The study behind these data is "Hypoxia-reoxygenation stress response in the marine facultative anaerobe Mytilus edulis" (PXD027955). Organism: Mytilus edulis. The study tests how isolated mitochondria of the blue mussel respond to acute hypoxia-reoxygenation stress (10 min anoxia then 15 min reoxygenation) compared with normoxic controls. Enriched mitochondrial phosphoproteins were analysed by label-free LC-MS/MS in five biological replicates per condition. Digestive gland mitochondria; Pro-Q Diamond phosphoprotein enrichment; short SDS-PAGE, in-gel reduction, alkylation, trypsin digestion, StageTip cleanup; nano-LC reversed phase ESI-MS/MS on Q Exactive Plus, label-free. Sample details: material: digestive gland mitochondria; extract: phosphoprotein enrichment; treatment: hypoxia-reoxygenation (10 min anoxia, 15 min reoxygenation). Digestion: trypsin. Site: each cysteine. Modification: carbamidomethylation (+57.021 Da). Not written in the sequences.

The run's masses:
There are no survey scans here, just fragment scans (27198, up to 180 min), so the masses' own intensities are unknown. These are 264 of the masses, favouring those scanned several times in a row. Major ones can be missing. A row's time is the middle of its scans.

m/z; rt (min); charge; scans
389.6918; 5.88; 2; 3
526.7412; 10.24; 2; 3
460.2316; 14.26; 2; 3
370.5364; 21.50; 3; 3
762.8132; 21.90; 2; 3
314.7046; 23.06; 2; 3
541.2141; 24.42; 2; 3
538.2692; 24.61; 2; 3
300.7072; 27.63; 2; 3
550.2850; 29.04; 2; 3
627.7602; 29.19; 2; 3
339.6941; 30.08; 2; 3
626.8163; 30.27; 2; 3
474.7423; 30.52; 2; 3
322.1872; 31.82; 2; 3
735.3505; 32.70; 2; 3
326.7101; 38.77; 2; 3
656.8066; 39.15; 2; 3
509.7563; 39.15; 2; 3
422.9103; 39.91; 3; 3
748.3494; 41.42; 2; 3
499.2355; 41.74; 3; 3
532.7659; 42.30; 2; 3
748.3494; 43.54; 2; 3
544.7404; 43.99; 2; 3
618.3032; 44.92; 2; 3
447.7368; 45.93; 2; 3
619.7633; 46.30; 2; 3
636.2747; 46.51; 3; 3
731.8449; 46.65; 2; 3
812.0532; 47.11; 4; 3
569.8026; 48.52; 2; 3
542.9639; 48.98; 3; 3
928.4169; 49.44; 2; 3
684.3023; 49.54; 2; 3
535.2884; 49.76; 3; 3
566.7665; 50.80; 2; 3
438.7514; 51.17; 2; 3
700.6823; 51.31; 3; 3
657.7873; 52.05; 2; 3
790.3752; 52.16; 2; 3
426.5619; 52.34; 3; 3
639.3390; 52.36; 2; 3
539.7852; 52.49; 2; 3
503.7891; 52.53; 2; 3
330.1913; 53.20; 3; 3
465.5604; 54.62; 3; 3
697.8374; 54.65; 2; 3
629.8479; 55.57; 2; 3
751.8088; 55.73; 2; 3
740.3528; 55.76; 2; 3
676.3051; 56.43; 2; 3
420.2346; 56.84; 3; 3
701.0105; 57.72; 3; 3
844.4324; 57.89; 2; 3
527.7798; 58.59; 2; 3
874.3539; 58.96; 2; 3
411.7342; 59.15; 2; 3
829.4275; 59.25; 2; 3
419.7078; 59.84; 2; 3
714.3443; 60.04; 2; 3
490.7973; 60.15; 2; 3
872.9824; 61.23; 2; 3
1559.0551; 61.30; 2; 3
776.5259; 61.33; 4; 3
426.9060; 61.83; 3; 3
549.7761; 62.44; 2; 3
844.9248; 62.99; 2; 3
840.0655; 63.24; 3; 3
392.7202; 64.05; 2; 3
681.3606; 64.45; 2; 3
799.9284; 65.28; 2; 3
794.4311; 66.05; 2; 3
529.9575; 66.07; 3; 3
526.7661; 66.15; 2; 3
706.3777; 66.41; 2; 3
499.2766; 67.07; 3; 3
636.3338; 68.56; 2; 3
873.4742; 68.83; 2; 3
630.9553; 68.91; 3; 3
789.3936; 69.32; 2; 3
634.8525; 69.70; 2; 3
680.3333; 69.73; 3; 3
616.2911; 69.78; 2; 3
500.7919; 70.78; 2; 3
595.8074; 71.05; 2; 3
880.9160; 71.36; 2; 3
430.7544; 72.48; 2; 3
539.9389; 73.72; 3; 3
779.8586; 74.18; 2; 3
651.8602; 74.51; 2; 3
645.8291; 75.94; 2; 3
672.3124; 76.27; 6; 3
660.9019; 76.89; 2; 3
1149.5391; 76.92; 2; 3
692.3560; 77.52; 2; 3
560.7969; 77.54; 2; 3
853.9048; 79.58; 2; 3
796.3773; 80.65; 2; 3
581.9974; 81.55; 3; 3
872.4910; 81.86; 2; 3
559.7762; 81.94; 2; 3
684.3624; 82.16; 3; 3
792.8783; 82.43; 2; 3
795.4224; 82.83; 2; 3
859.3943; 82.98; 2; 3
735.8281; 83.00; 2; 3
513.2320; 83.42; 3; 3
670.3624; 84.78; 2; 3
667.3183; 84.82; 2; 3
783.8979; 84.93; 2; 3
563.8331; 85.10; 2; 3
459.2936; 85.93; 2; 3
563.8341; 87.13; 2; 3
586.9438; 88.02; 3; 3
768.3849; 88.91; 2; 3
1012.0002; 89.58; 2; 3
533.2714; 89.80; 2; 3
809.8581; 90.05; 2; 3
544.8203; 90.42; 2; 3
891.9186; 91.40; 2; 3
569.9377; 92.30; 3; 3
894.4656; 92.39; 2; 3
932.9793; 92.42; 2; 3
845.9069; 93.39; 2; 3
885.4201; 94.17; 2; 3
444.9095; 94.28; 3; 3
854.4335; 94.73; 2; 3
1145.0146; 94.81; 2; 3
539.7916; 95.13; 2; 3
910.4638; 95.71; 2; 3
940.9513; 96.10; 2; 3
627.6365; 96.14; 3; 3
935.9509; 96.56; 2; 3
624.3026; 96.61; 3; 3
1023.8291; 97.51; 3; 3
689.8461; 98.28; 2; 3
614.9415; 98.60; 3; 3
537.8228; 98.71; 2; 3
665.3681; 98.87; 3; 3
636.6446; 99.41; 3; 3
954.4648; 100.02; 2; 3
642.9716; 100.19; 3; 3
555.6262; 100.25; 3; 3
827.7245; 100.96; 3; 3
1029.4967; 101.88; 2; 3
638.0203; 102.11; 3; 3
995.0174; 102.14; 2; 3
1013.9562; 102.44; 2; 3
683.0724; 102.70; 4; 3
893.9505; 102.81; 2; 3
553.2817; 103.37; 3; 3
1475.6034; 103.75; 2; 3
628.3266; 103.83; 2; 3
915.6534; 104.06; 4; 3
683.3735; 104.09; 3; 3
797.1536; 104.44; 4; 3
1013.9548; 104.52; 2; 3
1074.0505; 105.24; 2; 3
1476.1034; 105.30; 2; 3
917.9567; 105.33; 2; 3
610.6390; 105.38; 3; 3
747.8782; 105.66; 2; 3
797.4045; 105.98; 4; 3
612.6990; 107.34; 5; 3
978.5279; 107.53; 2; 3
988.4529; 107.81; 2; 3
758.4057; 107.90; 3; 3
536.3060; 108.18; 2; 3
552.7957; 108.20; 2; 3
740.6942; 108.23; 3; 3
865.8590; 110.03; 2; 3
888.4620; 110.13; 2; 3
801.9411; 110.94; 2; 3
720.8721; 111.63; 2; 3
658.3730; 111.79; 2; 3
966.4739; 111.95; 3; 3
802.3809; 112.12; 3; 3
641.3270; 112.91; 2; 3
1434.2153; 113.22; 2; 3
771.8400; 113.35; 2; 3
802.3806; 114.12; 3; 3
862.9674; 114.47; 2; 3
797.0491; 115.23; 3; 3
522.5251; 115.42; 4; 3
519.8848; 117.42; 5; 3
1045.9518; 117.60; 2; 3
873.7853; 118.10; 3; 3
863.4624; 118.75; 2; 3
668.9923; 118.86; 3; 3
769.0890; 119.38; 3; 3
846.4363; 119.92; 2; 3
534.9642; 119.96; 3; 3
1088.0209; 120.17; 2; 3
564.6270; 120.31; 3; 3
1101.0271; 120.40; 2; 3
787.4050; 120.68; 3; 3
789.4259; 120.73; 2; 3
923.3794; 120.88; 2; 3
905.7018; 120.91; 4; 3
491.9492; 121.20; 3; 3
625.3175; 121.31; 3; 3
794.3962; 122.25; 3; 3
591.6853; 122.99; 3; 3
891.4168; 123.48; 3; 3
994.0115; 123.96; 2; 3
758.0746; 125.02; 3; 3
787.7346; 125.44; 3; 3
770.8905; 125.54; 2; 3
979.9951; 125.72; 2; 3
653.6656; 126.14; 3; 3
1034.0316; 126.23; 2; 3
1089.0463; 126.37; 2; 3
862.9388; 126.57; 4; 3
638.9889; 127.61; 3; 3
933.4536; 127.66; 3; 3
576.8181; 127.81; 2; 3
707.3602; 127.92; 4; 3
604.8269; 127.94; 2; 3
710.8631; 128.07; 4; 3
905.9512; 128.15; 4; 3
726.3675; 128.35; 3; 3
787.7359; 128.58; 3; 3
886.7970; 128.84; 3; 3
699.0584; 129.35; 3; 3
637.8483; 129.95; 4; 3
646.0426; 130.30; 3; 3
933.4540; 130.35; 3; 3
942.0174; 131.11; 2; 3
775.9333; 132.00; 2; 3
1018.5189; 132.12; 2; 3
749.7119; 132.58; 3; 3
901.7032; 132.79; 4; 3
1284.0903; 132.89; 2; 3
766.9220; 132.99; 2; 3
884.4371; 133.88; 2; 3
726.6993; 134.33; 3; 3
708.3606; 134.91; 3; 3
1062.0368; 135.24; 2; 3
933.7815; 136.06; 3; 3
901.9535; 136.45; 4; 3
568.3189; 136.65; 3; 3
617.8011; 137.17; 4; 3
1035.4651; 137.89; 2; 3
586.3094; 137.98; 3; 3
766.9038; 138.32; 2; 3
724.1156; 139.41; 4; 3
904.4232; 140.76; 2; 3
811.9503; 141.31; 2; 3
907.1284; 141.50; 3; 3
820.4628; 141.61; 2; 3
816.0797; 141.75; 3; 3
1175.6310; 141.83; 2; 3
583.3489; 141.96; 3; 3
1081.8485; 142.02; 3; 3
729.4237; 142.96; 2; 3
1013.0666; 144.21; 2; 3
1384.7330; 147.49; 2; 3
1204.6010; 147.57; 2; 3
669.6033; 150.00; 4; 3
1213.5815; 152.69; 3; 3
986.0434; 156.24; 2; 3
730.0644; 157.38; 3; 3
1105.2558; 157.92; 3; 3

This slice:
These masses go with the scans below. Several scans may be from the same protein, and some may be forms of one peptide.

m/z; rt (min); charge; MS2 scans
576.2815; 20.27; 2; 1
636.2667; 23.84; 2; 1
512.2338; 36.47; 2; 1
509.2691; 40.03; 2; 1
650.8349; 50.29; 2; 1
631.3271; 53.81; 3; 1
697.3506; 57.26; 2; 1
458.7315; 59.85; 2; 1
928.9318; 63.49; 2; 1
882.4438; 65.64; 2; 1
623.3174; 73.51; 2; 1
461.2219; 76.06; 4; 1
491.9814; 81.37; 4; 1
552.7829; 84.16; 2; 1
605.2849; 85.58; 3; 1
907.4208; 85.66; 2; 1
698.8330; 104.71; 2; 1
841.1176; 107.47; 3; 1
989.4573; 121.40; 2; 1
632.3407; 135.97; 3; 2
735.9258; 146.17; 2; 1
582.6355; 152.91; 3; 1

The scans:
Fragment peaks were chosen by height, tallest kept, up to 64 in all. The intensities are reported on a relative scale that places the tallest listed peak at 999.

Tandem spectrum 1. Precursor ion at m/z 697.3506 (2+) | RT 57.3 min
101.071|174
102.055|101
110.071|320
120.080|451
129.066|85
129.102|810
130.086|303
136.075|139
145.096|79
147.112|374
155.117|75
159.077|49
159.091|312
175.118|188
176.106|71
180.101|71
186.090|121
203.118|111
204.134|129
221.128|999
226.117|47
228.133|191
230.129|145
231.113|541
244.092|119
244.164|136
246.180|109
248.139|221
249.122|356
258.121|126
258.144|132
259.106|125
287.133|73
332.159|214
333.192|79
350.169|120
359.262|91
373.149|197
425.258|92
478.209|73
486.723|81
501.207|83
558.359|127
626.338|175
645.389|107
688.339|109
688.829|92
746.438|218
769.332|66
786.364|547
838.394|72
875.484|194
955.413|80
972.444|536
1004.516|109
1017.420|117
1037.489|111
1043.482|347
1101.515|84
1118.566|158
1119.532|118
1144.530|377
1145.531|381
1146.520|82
Top candidate: QFNEETSAQLVK, very strong, 99%
Assigned peaks: 101.071 a1 | 102.055 imm E | 120.080 imm F | 129.102 y1-H2O | 130.086 y1-NH3 | 147.112 y1 | 246.180 y2 | 248.139 a2 | 258.121 b2-H2O | 259.106 b2-NH3 | 287.133 int(SAQ) | 359.262 y3 | 373.149 b3-NH3 | 501.207 b4-H2O | 558.359 y5 | 645.389 y6 | 688.339 parent-H2O^2 | 688.829 parent-NH3^2 | 746.438 y7 | 875.484 y8 | 1004.516 y9 | 1017.420 b9-H2O | 1118.566 y10
Probable second peptide in the scan: TFTAWCNSHLR/2 at m/z 696.83, with 175.118 y1 | 249.122 b2 | 350.169 b3 | 425.258 y3 | 626.338 y5 | 786.364 y6 | 972.444 y7 | 1043.482 y8 | 1144.530 y9

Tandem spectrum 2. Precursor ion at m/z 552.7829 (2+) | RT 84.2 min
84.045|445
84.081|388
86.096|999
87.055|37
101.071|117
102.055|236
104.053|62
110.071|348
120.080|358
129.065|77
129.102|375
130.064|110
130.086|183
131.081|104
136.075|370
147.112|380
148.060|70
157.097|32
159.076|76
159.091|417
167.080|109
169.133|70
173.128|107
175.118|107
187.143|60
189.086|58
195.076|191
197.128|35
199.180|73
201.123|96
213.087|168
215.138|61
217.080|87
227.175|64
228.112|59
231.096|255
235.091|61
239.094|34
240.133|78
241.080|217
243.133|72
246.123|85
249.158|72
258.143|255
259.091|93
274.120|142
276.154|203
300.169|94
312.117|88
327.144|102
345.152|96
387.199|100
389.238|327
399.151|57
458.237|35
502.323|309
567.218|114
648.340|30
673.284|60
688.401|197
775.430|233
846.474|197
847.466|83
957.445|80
Top candidate: EEASWLLEK, very strong, 99%
Assigned peaks: 84.045 imm E-H2O | 84.081 imm K-NH3 | 86.096 imm L/I | 102.055 a1 | 129.102 y1-H2O | 130.086 y1-NH3 | 131.081 int(AS-CO) | 147.112 y1 | 159.076 int(AS) | 159.091 imm W | 199.180 int(LL-CO) | 215.138 int(LE-CO) | 227.175 int(LL) | 231.096 a2 | 241.080 b2-H2O | 243.133 int(LE) | 246.123 int(SW-CO) | 258.143 y2-H2O | 259.091 b2 | 274.120 int(SW) | 276.154 y2 | 300.169 int(WL) | 312.117 b3-H2O | 327.144 int(ASW-H2O) | 345.152 int(ASW) | 387.199 int(SWL) | 389.238 y3 | 399.151 b4-H2O | 458.237 int(ASWL) | 502.323 y4 | 688.401 y5 | 775.430 y6 | 846.474 y7

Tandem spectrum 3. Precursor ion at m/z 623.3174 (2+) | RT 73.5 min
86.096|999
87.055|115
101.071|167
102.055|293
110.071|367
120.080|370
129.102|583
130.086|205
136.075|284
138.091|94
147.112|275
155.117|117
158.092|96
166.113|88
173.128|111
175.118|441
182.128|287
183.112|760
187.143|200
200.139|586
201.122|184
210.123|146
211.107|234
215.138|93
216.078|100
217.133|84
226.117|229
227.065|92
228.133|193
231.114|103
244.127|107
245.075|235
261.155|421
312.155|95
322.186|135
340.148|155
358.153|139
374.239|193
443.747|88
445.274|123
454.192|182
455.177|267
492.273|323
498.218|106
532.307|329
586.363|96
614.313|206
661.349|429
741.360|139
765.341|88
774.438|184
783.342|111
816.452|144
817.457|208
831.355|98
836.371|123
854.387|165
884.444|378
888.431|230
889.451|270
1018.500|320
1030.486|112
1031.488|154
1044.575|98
Top candidate: QVEDIESALNK, very strong, 99%
Assigned peaks: 86.096 imm L/I | 87.055 imm N | 101.071 a1 | 102.055 imm E | 129.102 y1-H2O | 130.086 y1-NH3 | 147.112 y1 | 200.139 a2 | 210.123 b2-H2O | 211.107 b2-NH3 | 227.065 int(ED-H2O) | 228.133 b2 | 244.127 y2-NH3 | 245.075 int(ED) | 261.155 y2 | 340.148 b3-NH3 | 374.239 y3 | 445.274 y4 | 454.192 b4-H2O | 455.177 b4-NH3 | 532.307 y5 | 614.313 parent-H2O^2 | 661.349 y6 | 774.438 y7 | 783.342 b7-H2O | 854.387 b8-H2O | 889.451 y8 | 1018.500 y9

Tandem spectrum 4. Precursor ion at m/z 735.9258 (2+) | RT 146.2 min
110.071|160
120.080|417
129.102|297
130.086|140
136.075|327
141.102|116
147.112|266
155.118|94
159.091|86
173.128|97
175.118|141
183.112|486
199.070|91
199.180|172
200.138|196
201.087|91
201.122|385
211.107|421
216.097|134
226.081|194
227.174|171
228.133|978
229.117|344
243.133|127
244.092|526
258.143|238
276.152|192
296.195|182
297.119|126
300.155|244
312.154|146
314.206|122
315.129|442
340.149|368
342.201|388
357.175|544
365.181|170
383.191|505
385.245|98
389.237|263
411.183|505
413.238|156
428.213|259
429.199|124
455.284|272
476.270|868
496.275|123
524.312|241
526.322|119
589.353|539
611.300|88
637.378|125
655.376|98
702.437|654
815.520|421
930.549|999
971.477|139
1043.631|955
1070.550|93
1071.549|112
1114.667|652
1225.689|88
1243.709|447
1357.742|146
Top candidate: LNEALDILLSLEK, very strong, 99%
Assigned peaks: 129.102 y1-H2O | 130.086 y1-NH3 | 147.112 y1 | 173.128 int(LS-CO) | 183.112 int(LS-H2O) | 199.180 int(IL-CO) | 200.138 a2 | 201.087 int(EA) | 201.122 int(LS) | 211.107 b2-NH3 | 216.097 int(NE-CO) | 226.081 int(NE-H2O) | 227.174 int(IL) | 228.133 b2 | 229.117 int(LD) | 243.133 int(LE) | 244.092 int(NE) | 258.143 y2-H2O | 276.152 y2 | 296.195 int(LLS-H2O) | 297.119 int(NEA-H2O) | 300.155 int(ALD) | 314.206 int(LLS) | 315.129 int(NEA) | 340.149 b3-NH3 | 342.201 int(LDI) | 357.175 b3 | 389.237 y3 | 411.183 b4-NH3 | 413.238 int(ALDI) | 428.213 b4 | 429.199 int(EALD) | 455.284 int(LDIL) | 476.270 y4 | 589.353 y5 | 702.437 y6 | 815.520 y7 | 930.549 y8 | 1043.631 y9 | 1114.667 y10 | 1225.689 y11-H2O | 1243.709 y11 | 1357.742 y12

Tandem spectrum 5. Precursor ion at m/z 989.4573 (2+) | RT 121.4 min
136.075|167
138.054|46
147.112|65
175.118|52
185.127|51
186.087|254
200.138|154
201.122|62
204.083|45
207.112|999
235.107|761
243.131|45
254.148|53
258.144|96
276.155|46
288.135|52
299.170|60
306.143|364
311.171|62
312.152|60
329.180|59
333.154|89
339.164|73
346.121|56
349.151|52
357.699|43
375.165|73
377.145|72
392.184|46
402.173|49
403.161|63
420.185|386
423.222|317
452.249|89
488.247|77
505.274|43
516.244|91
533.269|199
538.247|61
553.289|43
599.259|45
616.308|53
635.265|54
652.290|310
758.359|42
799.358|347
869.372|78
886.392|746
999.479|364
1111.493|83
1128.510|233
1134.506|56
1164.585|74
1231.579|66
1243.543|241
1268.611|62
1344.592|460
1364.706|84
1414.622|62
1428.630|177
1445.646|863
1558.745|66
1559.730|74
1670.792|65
Top candidate: SFANITTDEISFNDFEK, very strong, 99%
Assigned peaks: 147.112 y1 | 186.087 int(AN) | 201.122 int(IS) | 207.112 a2 | 235.107 b2 | 243.131 int(EI) | 258.144 y2-H2O | 276.155 y2 | 288.135 b3-H2O | 299.170 int(ANI) | 306.143 b3 | 311.171 int(NIT-H2O) | 329.180 int(NIT) | 333.154 int(FAN) | 346.121 int(TDE) | 349.151 int(SFN) | 377.145 int(FND) | 402.173 b4-H2O | 403.161 b4-NH3 | 420.185 b4 | 423.222 y3 | 505.274 a5 | 516.244 b5-NH3 | 533.269 b5 | 538.247 y4 | 616.308 b6-H2O | 635.265 y5-NH3 | 652.290 y5 | 799.358 y6 | 869.372 y7-NH3 | 886.392 y7 | 999.479 y8 | 1111.493 y9-NH3 | 1128.510 y9 | 1243.543 y10 | 1344.592 y11 | 1445.646 y12

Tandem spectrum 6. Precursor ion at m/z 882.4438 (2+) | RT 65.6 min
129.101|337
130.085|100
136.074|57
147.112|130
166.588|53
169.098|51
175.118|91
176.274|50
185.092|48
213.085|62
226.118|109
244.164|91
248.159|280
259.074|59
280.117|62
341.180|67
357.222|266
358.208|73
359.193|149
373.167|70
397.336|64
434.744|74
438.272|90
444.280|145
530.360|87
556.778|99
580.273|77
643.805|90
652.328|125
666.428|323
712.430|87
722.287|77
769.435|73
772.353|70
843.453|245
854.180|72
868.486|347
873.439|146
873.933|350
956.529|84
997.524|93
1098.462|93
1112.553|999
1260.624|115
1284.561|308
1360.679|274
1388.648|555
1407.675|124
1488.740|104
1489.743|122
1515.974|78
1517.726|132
Top candidate: TVRPLVSDEDFEQTK, very strong, 99%
Assigned peaks: 129.101 y1-H2O | 130.085 y1-NH3 | 147.112 y1 | 248.159 y2 | 357.222 b3 | 358.208 y3-H2O | 359.193 y3-NH3 | 434.744 b8^2 | 556.778 b10^2 | 652.328 y5 | 666.428 b6 | 868.486 b8 | 873.439 parent-H2O^2 | 873.933 parent-NH3^2 | 997.524 b9 | 1098.462 y9 | 1112.553 b10 | 1388.648 b12 | 1407.675 y12

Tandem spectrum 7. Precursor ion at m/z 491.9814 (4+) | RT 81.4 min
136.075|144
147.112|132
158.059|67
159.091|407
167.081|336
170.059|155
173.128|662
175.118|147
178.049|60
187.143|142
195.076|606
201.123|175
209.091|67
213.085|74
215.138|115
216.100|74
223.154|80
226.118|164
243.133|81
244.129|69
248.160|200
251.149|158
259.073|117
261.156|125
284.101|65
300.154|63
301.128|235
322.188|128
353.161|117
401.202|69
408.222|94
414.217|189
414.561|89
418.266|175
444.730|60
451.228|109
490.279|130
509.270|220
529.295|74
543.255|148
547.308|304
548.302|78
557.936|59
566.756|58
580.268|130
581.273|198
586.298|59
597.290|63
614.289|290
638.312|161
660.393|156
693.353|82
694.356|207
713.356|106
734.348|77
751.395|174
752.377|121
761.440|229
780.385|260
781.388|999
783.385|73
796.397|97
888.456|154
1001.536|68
Top candidate: EM[+15.9949]WEDEKIHLETFNK, very strong, 99%
Assigned peaks: 147.112 y1 | 159.091 imm W | 213.085 b2-CH4SO | 244.129 y2-NH3 | 259.073 b2-H2O | 261.156 y2 | 408.222 y3 | 444.730 y7^2 | 509.270 y4 | 638.312 y5 | 751.395 y6 | 888.456 y7 | 1001.536 y8
Probable second peptide in the scan: SLSLEEFR/2 at m/z 490.76, with 175.118 y1 | 201.123 b2 | 322.188 y2 | 451.228 y3 | 580.268 y4 | 693.353 y5 | 780.385 y6

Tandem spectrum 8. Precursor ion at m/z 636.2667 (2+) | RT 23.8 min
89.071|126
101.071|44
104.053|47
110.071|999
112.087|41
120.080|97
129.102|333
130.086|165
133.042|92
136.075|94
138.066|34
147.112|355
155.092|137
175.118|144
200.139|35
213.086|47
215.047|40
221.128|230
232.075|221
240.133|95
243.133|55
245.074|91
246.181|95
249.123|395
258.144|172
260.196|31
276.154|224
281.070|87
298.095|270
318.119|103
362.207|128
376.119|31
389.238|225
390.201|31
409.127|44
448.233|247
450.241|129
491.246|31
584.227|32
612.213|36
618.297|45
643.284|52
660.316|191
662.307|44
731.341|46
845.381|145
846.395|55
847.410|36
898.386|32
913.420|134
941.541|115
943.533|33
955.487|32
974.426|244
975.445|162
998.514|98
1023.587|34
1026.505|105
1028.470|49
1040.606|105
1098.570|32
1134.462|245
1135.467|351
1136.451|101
Top candidate: HCENAPDICR, very strong, 99%
Assigned peaks: 110.071 imm H | 112.087 imm R-NH3 | 133.042 imm C(cam) | 175.118 y1 | 298.095 b2 | 318.119 y2-NH3 | 409.127 b3-H2O | 448.233 y3 | 612.213 b5 | 643.284 y5-NH3 | 660.316 y5 | 731.341 y6 | 845.381 y7 | 974.426 y8 | 1134.462 y9

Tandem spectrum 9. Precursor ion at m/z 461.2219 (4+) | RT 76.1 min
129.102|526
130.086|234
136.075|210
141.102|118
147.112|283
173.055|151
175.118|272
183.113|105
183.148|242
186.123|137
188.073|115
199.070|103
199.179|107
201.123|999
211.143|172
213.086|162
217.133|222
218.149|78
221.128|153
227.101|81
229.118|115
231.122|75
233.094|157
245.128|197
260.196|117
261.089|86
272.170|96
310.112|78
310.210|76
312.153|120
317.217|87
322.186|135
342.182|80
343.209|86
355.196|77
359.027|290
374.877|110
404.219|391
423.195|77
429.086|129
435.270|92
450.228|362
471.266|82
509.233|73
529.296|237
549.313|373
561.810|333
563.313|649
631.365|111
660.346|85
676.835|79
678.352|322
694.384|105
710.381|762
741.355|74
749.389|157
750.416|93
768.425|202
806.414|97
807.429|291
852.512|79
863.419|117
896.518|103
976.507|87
Top candidate: DLMEDDPEKHEELLK selected as M+1, very strong, 99%
Assigned peaks: 129.102 y1-H2O | 130.086 y1-NH3 | 147.112 y1 | 201.123 a2 | 229.118 b2 | 260.196 y2 | 355.196 int(PEK) | 374.877 y9^3 | 509.233 int(HEEL) | 561.810 y9^2 | 631.365 y5 | 676.835 y11^2 | 741.355 y12^2 | 750.416 y6-H2O | 768.425 y6 | 863.419 y14^2 | 896.518 y7

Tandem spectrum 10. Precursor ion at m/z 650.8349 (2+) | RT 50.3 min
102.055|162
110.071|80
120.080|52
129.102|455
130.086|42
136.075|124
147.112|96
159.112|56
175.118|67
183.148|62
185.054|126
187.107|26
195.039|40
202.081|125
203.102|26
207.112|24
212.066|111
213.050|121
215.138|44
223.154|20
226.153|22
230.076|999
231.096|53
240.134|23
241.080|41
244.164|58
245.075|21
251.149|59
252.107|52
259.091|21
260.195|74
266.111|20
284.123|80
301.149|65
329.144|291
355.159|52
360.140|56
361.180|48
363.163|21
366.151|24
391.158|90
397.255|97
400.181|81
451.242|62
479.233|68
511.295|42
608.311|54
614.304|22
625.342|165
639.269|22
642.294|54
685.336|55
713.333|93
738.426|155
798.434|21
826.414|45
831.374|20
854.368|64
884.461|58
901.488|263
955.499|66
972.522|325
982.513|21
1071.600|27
Top candidate: DNVAYINNHLK, very strong, 99%
Assigned peaks: 110.071 imm H | 129.102 y1-H2O | 130.086 y1-NH3 | 136.075 imm Y | 147.112 y1 | 202.081 a2 | 212.066 b2-H2O | 213.050 b2-NH3 | 223.154 int(HL-CO) | 230.076 b2 | 251.149 int(HL) | 252.107 int(NH) | 260.195 y2 | 301.149 a3 | 329.144 b3 | 366.151 int(NNH) | 397.255 y3 | 400.181 b4 | 451.242 y7^2 | 479.233 int(INNH) | 511.295 y4 | 608.311 y5-NH3 | 625.342 y5 | 738.426 y6 | 884.461 y7-NH3 | 901.488 y7 | 955.499 y8-NH3 | 972.522 y8 | 1071.600 y9

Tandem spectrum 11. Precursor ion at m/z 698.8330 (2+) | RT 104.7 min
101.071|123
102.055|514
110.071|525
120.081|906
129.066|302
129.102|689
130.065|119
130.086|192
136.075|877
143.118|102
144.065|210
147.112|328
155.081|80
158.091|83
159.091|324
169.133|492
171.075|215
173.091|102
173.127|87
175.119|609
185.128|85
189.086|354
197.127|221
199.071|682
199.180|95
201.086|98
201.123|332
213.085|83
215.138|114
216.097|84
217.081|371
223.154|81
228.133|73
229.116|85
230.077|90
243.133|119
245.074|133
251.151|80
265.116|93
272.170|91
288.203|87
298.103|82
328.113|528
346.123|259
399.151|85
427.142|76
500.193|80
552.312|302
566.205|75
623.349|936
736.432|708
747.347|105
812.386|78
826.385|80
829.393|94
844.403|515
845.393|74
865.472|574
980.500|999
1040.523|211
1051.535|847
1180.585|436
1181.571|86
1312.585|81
Top candidate: DTEADELATYIR, very strong, 99%
Assigned peaks: 102.055 imm E | 136.075 imm Y | 155.081 int(AT-H2O) | 158.091 y1-NH3 | 173.091 int(AT) | 175.119 y1 | 185.128 int(LA) | 189.086 a2 | 199.071 b2-H2O | 201.086 int(EA) | 215.138 int(EL-CO) | 217.081 b2 | 243.133 int(EL) | 245.074 int(DE) | 265.116 int(TY) | 288.203 y2 | 328.113 b3-H2O | 346.123 b3 | 399.151 b4-H2O | 552.312 y4 | 623.349 y5 | 736.432 y6 | 865.472 y7 | 980.500 y8 | 1051.535 y9 | 1180.585 y10

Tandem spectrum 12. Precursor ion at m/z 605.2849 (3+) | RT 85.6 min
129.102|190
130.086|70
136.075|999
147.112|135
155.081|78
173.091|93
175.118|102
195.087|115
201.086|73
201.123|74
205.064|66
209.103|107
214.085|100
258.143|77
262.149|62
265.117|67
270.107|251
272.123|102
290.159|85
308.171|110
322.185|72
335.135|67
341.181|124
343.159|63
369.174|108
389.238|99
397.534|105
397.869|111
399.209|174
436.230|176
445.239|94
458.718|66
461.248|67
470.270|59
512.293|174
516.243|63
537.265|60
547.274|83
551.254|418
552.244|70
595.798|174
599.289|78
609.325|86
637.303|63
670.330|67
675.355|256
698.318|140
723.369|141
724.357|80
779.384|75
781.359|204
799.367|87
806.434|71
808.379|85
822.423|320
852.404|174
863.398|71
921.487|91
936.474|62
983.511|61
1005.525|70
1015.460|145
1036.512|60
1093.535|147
Top candidate: HGIQDFTYENGYLEK, very strong, 99%
Assigned peaks: 129.102 y1-H2O | 130.086 y1-NH3 | 136.075 imm Y | 147.112 y1 | 195.087 b2 | 258.143 y2-H2O | 265.117 int(TY) | 290.159 b3-H2O | 308.171 b3 | 335.135 int(NGY) | 389.238 y3 | 436.230 b4 | 551.254 b5 | 599.289 parent-H2O^3 | 609.325 y5 | 670.330 a6 | 698.318 b6 | 723.369 y6 | 781.359 b7-H2O | 799.367 b7 | 852.404 y7 | 1015.460 y8

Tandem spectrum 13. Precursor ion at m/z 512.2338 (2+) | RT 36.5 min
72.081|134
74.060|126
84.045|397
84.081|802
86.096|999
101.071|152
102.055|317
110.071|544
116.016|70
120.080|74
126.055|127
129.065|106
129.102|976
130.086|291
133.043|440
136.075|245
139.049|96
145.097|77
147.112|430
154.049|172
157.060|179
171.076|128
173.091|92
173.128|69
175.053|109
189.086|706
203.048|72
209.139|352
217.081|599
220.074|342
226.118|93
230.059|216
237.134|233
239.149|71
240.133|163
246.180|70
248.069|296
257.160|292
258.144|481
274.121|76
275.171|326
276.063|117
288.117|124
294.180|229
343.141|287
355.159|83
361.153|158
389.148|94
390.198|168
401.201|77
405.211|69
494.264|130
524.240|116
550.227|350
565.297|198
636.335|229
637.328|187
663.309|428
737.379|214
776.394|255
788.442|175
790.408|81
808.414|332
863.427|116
Top candidate: CSILCDQK, very strong, 99%
Assigned peaks: 84.045 imm Q-NH3 | 84.081 imm K-NH3 | 86.096 imm L/I | 101.071 imm Q | 129.102 y1-H2O | 130.086 y1-NH3 | 133.043 a1 | 147.112 y1 | 220.074 a2 | 230.059 b2-H2O | 248.069 b2 | 257.160 y2-H2O | 258.144 y2-NH3 | 275.171 y2 | 343.141 b3-H2O | 361.153 b3 | 389.148 int(LCD) | 390.198 y3 | 550.227 y4 | 663.309 y5 | 776.394 y6 | 863.427 y7
Probable second peptide in the scan: SEATAAAEFK/2 at m/z 512.75, with 217.081 b2 | 288.117 b3 | 294.180 y2 | 565.297 y5 | 636.335 y6 | 737.379 y7 | 808.414 y8

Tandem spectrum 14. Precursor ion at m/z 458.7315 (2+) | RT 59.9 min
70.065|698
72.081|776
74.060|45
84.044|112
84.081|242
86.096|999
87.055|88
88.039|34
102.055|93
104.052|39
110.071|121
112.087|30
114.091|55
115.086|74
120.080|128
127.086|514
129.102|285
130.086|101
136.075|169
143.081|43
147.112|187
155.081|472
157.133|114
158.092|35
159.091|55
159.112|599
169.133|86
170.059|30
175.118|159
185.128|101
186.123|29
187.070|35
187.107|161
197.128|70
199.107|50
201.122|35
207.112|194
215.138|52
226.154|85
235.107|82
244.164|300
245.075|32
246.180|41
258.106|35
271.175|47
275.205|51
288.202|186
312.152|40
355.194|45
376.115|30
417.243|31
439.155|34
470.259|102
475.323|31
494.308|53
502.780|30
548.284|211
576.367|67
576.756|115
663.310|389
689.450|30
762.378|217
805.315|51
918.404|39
Top candidate: GPVDMEIR, very strong, 99%
Assigned peaks: 70.065 imm P | 72.081 imm V | 84.044 imm E-H2O | 86.096 imm L/I | 88.039 imm D | 102.055 imm E | 104.052 imm M | 112.087 imm R-NH3 | 127.086 a2 | 155.081 b2 | 158.092 y1-NH3 | 169.133 int(PV-CO) | 175.118 y1 | 197.128 int(PV) | 226.154 a3 | 271.175 y2-NH3 | 288.202 y2 | 312.152 int(PVD) | 376.115 int(DME) | 417.243 y3 | 548.284 y4 | 663.310 y5 | 762.378 y6

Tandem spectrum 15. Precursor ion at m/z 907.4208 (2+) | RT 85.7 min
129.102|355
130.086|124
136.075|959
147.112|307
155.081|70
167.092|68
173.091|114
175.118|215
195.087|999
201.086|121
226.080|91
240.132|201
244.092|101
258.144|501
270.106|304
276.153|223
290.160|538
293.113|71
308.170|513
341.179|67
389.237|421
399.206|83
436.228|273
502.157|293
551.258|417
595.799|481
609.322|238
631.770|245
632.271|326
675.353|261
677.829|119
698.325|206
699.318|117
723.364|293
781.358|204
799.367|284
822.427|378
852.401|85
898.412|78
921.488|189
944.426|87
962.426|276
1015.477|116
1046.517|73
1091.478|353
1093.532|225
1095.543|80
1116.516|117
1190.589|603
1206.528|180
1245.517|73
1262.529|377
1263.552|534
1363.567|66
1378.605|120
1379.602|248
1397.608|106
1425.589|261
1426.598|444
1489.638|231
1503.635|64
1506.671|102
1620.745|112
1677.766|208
The same neutral mass as scan 12, at another charge and at about the same time. Shared peaks include that scan's b6, b7, y1, y3, y5, y6, y7 and y8.
Top candidate: HGIQDFTYENGYLEK, very strong, 99%
Assigned peaks: 129.102 y1-H2O | 130.086 y1-NH3 | 136.075 imm Y | 147.112 y1 | 167.092 a2 | 195.087 b2 | 244.092 int(QD) | 258.144 y2-H2O | 276.153 y2 | 290.160 b3-H2O | 293.113 int(YE) | 308.170 b3 | 389.237 y3 | 436.228 b4 | 551.258 b5 | 609.322 y5 | 631.770 b11^2 | 632.271 b11^2 isotope | 698.325 b6 | 723.364 y6 | 781.358 b7-H2O | 799.367 b7 | 852.401 y7 | 898.412 parent-H2O^2 | 944.426 b8-H2O | 962.426 b8 | 1015.477 y8 | 1091.478 b9 | 1116.516 y9 | 1245.517 b11-NH3 | 1262.529 b11 | 1378.605 y11 | 1397.608 a12 | 1425.589 b12 | 1426.598 b12 isotope | 1489.638 y12-NH3 | 1506.671 y12

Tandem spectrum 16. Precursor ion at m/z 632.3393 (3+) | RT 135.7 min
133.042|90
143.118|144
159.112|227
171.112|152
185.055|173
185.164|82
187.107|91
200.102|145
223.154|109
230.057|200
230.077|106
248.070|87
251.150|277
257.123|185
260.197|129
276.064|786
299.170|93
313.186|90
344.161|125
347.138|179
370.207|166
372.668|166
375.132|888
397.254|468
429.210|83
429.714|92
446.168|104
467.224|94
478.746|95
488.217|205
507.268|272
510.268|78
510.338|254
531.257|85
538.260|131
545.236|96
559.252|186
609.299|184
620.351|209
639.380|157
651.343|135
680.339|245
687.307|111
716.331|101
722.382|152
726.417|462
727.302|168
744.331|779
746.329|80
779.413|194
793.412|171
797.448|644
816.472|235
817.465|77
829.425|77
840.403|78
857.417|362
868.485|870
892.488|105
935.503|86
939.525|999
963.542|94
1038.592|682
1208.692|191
Top candidate: no peptide assigned

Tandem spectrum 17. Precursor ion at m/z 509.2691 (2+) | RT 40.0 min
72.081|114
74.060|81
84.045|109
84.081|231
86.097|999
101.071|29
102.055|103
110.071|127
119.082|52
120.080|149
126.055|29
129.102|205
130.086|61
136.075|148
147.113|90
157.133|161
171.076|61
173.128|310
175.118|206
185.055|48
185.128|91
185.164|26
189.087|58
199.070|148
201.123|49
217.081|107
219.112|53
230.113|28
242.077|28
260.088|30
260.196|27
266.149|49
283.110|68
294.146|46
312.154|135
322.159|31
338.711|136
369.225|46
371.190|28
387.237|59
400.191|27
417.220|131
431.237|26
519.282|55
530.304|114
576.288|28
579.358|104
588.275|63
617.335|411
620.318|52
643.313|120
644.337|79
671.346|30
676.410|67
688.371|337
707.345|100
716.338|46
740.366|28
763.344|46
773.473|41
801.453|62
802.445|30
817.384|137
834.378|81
Top candidate: ESLASINQR, very strong, 99%
Assigned peaks: 84.045 imm E-H2O | 86.097 imm L/I | 101.071 imm Q | 102.055 a1 | 157.133 int(LA-CO) | 173.128 int(SL-CO) | 175.118 y1 | 185.128 int(LA) | 189.087 a2 | 199.070 b2-H2O | 201.123 int(SL) | 217.081 b2 | 312.154 b3-H2O | 400.191 y3-NH3 | 417.220 y3 | 530.304 y4 | 617.335 y5 | 671.346 y6-NH3 | 688.371 y6 | 801.453 y7

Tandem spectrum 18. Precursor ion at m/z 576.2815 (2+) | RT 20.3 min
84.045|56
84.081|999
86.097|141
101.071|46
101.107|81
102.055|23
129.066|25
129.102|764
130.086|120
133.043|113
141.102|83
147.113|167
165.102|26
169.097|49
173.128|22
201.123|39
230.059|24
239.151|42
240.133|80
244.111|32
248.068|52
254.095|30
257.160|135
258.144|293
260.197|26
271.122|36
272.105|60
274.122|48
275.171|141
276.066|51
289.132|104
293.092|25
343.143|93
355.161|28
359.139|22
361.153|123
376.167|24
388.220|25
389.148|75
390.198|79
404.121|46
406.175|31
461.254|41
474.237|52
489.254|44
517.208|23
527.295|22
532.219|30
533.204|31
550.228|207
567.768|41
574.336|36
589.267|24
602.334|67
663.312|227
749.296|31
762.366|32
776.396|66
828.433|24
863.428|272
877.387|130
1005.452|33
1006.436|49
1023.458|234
Compared with scan 13, this peptide measures about 128.10 Da heavier. The peaks in common include that scan's y1, y2, y3, y4, y5, y6 and y7. Shifted by that mass: that scan's b2 to 376.167 (b3 here).
Top candidate: KCSILCDQK, very strong, 99%
Assigned peaks: 84.045 imm Q-NH3 | 84.081 imm K-NH3 | 86.097 imm L/I | 101.071 imm Q | 101.107 a1 | 129.102 y1-H2O | 130.086 y1-NH3 | 133.043 imm C(cam) | 147.113 y1 | 173.128 int(SI-CO) | 201.123 int(SI) | 230.059 int(CS-H2O) | 248.068 int(CS) | 257.160 y2-H2O | 258.144 y2-NH3 | 271.122 b2-H2O | 272.105 b2-NH3 | 274.122 int(LC) | 275.171 y2 | 276.066 int(CD) | 289.132 b2 | 343.143 int(CSI-H2O) | 359.139 b3-NH3 | 361.153 int(CSI) | 376.167 b3 | 389.148 int(LCD) | 390.198 y3 | 404.121 int(CDQ) | 474.237 int(CSIL) | 517.208 int(LCDQ) | 532.219 y4-H2O | 533.204 y4-NH3 | 550.228 y4 | 567.768 parent-NH3^2 | 574.336 a5 | 602.334 b5 | 663.312 y5 | 762.366 b6 | 776.396 y6 | 863.428 y7 | 877.387 b7 | 1005.452 b8 | 1006.436 y8-NH3 | 1023.458 y8

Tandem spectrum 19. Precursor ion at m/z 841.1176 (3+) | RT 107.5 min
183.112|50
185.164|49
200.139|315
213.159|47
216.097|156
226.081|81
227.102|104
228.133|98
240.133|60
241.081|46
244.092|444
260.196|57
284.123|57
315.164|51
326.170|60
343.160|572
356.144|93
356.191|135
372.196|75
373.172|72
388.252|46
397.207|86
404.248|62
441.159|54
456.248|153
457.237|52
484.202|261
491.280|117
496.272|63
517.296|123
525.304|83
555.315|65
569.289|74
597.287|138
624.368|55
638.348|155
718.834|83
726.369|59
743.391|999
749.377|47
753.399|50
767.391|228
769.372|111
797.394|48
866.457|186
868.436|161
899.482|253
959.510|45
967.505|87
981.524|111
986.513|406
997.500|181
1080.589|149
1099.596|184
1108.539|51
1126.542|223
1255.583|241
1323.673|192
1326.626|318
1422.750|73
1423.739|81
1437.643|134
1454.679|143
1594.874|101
Top candidate: NEVIVDEKPDLAVLSGVPEEQIK, very strong, 99%
Assigned peaks: 185.164 int(VI-CO) | 213.159 int(VI) | 216.097 a2 | 226.081 b2-H2O | 227.102 int(PE) | 244.092 b2 | 260.196 y2 | 315.164 a3 | 326.170 int(PDL) | 343.160 b3 | 356.144 int(PEE) | 372.196 y6^2 | 373.172 int(DEK) | 388.252 y3 | 397.207 int(PDLA) | 456.248 b4 | 484.202 int(PEEQ) | 496.272 int(PDLAV) | 517.296 y4 | 555.315 b5 | 597.287 int(PEEQI) | 726.369 y6-NH3 | 743.391 y6 | 899.482 y8 | 986.513 y9 | 1099.596 y10 | 1323.673 b12 | 1422.750 b13 | 1594.874 y15
Probable second peptide in the scan: NIQAEEMVEFSSGLK/2 at m/z 841.41, with 228.133 b2 | 356.191 b3 | 404.248 y4 | 491.280 y5 | 638.348 y6 | 767.391 y7 | 866.457 y8 | 997.500 y9 | 1126.542 y10 | 1255.583 y11 | 1326.626 y12 | 1454.679 y13

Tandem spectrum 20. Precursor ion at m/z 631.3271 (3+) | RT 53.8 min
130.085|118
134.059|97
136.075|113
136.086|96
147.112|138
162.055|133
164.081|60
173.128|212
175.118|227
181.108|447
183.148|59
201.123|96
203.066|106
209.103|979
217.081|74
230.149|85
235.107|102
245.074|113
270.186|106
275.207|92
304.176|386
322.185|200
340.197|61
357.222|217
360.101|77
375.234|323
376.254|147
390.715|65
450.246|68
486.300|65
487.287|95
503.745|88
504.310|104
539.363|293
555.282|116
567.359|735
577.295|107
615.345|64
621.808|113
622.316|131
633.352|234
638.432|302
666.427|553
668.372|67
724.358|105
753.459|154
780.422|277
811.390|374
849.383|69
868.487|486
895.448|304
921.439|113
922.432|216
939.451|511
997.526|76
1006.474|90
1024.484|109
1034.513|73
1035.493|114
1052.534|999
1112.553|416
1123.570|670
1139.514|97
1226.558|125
Against scan 6, the neutral mass is about 128.09 Da heavier. Shared peaks include scan 6's b3, b6, b8, b9, b10 and y1. Moved by the same mass: scan 6's y2 to 376.254 (y3 here), y5 to 780.422 (y6 here), y9 to 1226.558 (y10 here).
Top candidate: TVRPLVSDEDFEQTKK, very strong, 99%
Assigned peaks: 130.085 y1-NH3 | 147.112 y1 | 173.128 a2 | 201.123 b2 | 275.207 y2 | 340.197 b3-NH3 | 357.222 b3 | 360.101 int(DED) | 376.254 y3 | 390.715 y6^2 | 486.300 y4-H2O | 487.287 y4-NH3 | 503.745 y8-H2O^2 | 504.310 y4 | 539.363 a5 | 567.359 b5 | 615.345 y5-H2O | 633.352 y5 | 638.432 a6 | 666.427 b6 | 753.459 b7 | 780.422 y6 | 868.487 b8 | 895.448 y7 | 997.526 b9 | 1006.474 y8-H2O | 1024.484 y8 | 1112.553 b10 | 1139.514 y9 | 1226.558 y10

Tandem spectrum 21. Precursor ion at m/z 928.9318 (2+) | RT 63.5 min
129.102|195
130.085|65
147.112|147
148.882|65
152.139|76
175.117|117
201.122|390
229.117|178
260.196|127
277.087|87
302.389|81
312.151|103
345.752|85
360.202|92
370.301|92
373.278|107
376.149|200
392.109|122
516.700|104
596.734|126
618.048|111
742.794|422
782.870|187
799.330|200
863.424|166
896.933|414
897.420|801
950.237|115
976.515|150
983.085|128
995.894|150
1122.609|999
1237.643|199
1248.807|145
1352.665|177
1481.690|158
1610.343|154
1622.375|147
Top candidate: DLM[+15.9949]EDDPEKHEELLK, very strong, 99%
Assigned peaks: 129.102 y1-H2O | 130.085 y1-NH3 | 147.112 y1 | 201.122 a2 | 229.117 b2 | 260.196 y2 | 312.151 b3-CH4SO | 373.278 y3 | 376.149 b3 | 392.109 int(M[+15.9949]ED) | 742.794 b12^2 | 799.330 b13^2 | 896.933 parent-CH4SO^2 | 1122.609 y9 | 1237.643 y10 | 1352.665 y11 | 1481.690 y12

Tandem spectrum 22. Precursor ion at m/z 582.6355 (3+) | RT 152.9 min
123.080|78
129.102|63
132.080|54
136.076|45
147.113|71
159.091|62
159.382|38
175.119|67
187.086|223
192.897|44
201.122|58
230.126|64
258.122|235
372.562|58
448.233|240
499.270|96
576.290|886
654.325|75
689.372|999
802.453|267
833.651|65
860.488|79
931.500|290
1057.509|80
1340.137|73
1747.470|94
Top candidate: AWLSDLEEIIQCLR, very strong, 99%
Assigned peaks: 159.091 imm W | 175.119 y1 | 201.122 int(LS) | 230.126 a2 | 258.122 b2 | 448.233 y3 | 576.290 y4 | 689.372 y5 | 802.453 y6 | 931.500 y7 | 1057.509 b9

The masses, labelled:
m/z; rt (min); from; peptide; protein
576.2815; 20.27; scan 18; KCSILCDQK; Transmembrane 9 superfamily member (A0A8S3Q065)
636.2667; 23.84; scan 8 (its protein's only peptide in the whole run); HCENAPDICR; EGF-like domain-containing protein (A0A8S3Q874) (rests on one peptide)
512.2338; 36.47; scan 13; CSILCDQK; Transmembrane 9 superfamily member (A0A8S3Q065)
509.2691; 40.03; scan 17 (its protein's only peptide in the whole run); ESLASINQR; Uncharacterized protein (A0A8S3UXP8) (rests on one peptide)
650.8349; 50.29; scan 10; DNVAYINNHLK; Transmembrane 9 superfamily member (A0A8S3Q065)
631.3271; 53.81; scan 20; TVRPLVSDEDFEQTKK; NADH dehydrogenase [ubiquinone] iron-sulfur protein 4, mitochondrial (A0A8S3Q3B8)
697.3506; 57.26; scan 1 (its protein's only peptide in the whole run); QFNEETSAQLVK; UFL1 (A0A8S3TWX4) (rests on one peptide)
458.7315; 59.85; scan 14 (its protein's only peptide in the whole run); GPVDMEIR; RAP domain-containing protein (A0A8S3U0R6) (rests on one peptide)
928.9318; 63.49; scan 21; DLM[+15.9949]EDDPEKHEELLK; 5-demethoxyubiquinone hydroxylase, mitochondrial (A0A8S3T9P7)
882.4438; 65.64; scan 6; TVRPLVSDEDFEQTK; NADH dehydrogenase [ubiquinone] iron-sulfur protein 4, mitochondrial (A0A8S3Q3B8)
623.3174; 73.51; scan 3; QVEDIESALNK; SWAP70 (A0A8S3U3N0)
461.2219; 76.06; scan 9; DLMEDDPEKHEELLK selected as M+1; 5-demethoxyubiquinone hydroxylase, mitochondrial (A0A8S3T9P7)
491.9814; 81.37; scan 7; EM[+15.9949]WEDEKIHLETFNK; 5-demethoxyubiquinone hydroxylase, mitochondrial (A0A8S3T9P7)
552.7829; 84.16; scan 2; EEASWLLEK; SWAP70 (A0A8S3U3N0)
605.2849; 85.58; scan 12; HGIQDFTYENGYLEK; SWAP70 (A0A8S3U3N0)
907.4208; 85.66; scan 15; HGIQDFTYENGYLEK; SWAP70 (A0A8S3U3N0)
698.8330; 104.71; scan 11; DTEADELATYIR; SWAP70 (A0A8S3U3N0)
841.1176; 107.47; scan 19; NEVIVDEKPDLAVLSGVPEEQIK; NADH dehydrogenase [ubiquinone] iron-sulfur protein 4, mitochondrial (A0A8S3Q3B8)
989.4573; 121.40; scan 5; SFANITTDEISFNDFEK; a variant or close relative of SWAP70 (A0A8S3U3N0)
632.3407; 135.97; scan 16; unknown; -
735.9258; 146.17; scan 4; LNEALDILLSLEK; PSMD12 (A0A8S3RQD4)
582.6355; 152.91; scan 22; AWLSDLEEIIQCLR; SWAP70 (A0A8S3U3N0)

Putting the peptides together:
- Scans 2, 3, 5, 11, 12, 15 and 22: 6 peptides of SWAP70 (MEDL_50662, A0A8S3U3N0) or of its close relatives.
- Scans 6, 19 and 20: 3 peptides of NADH dehydrogenase [ubiquinone] iron-sulfur protein 4, mitochondrial (MEDL_4373, A0A8S3Q3B8). These scans cover residues 54-69 and 101-123 of its 198 residues.
- Scans 7, 9 and 21: 2 peptides of 5-demethoxyubiquinone hydroxylase, mitochondrial (MEDL_43055, A0A8S3T9P7). These scans cover residues 47-61 and 117-131 of its 179 residues.
- Scans 10, 13 and 18: 3 peptides of Transmembrane 9 superfamily member (MEDL_4749, A0A8S3Q065). These scans cover residues 106-114 and 168-178 of its 202 residues.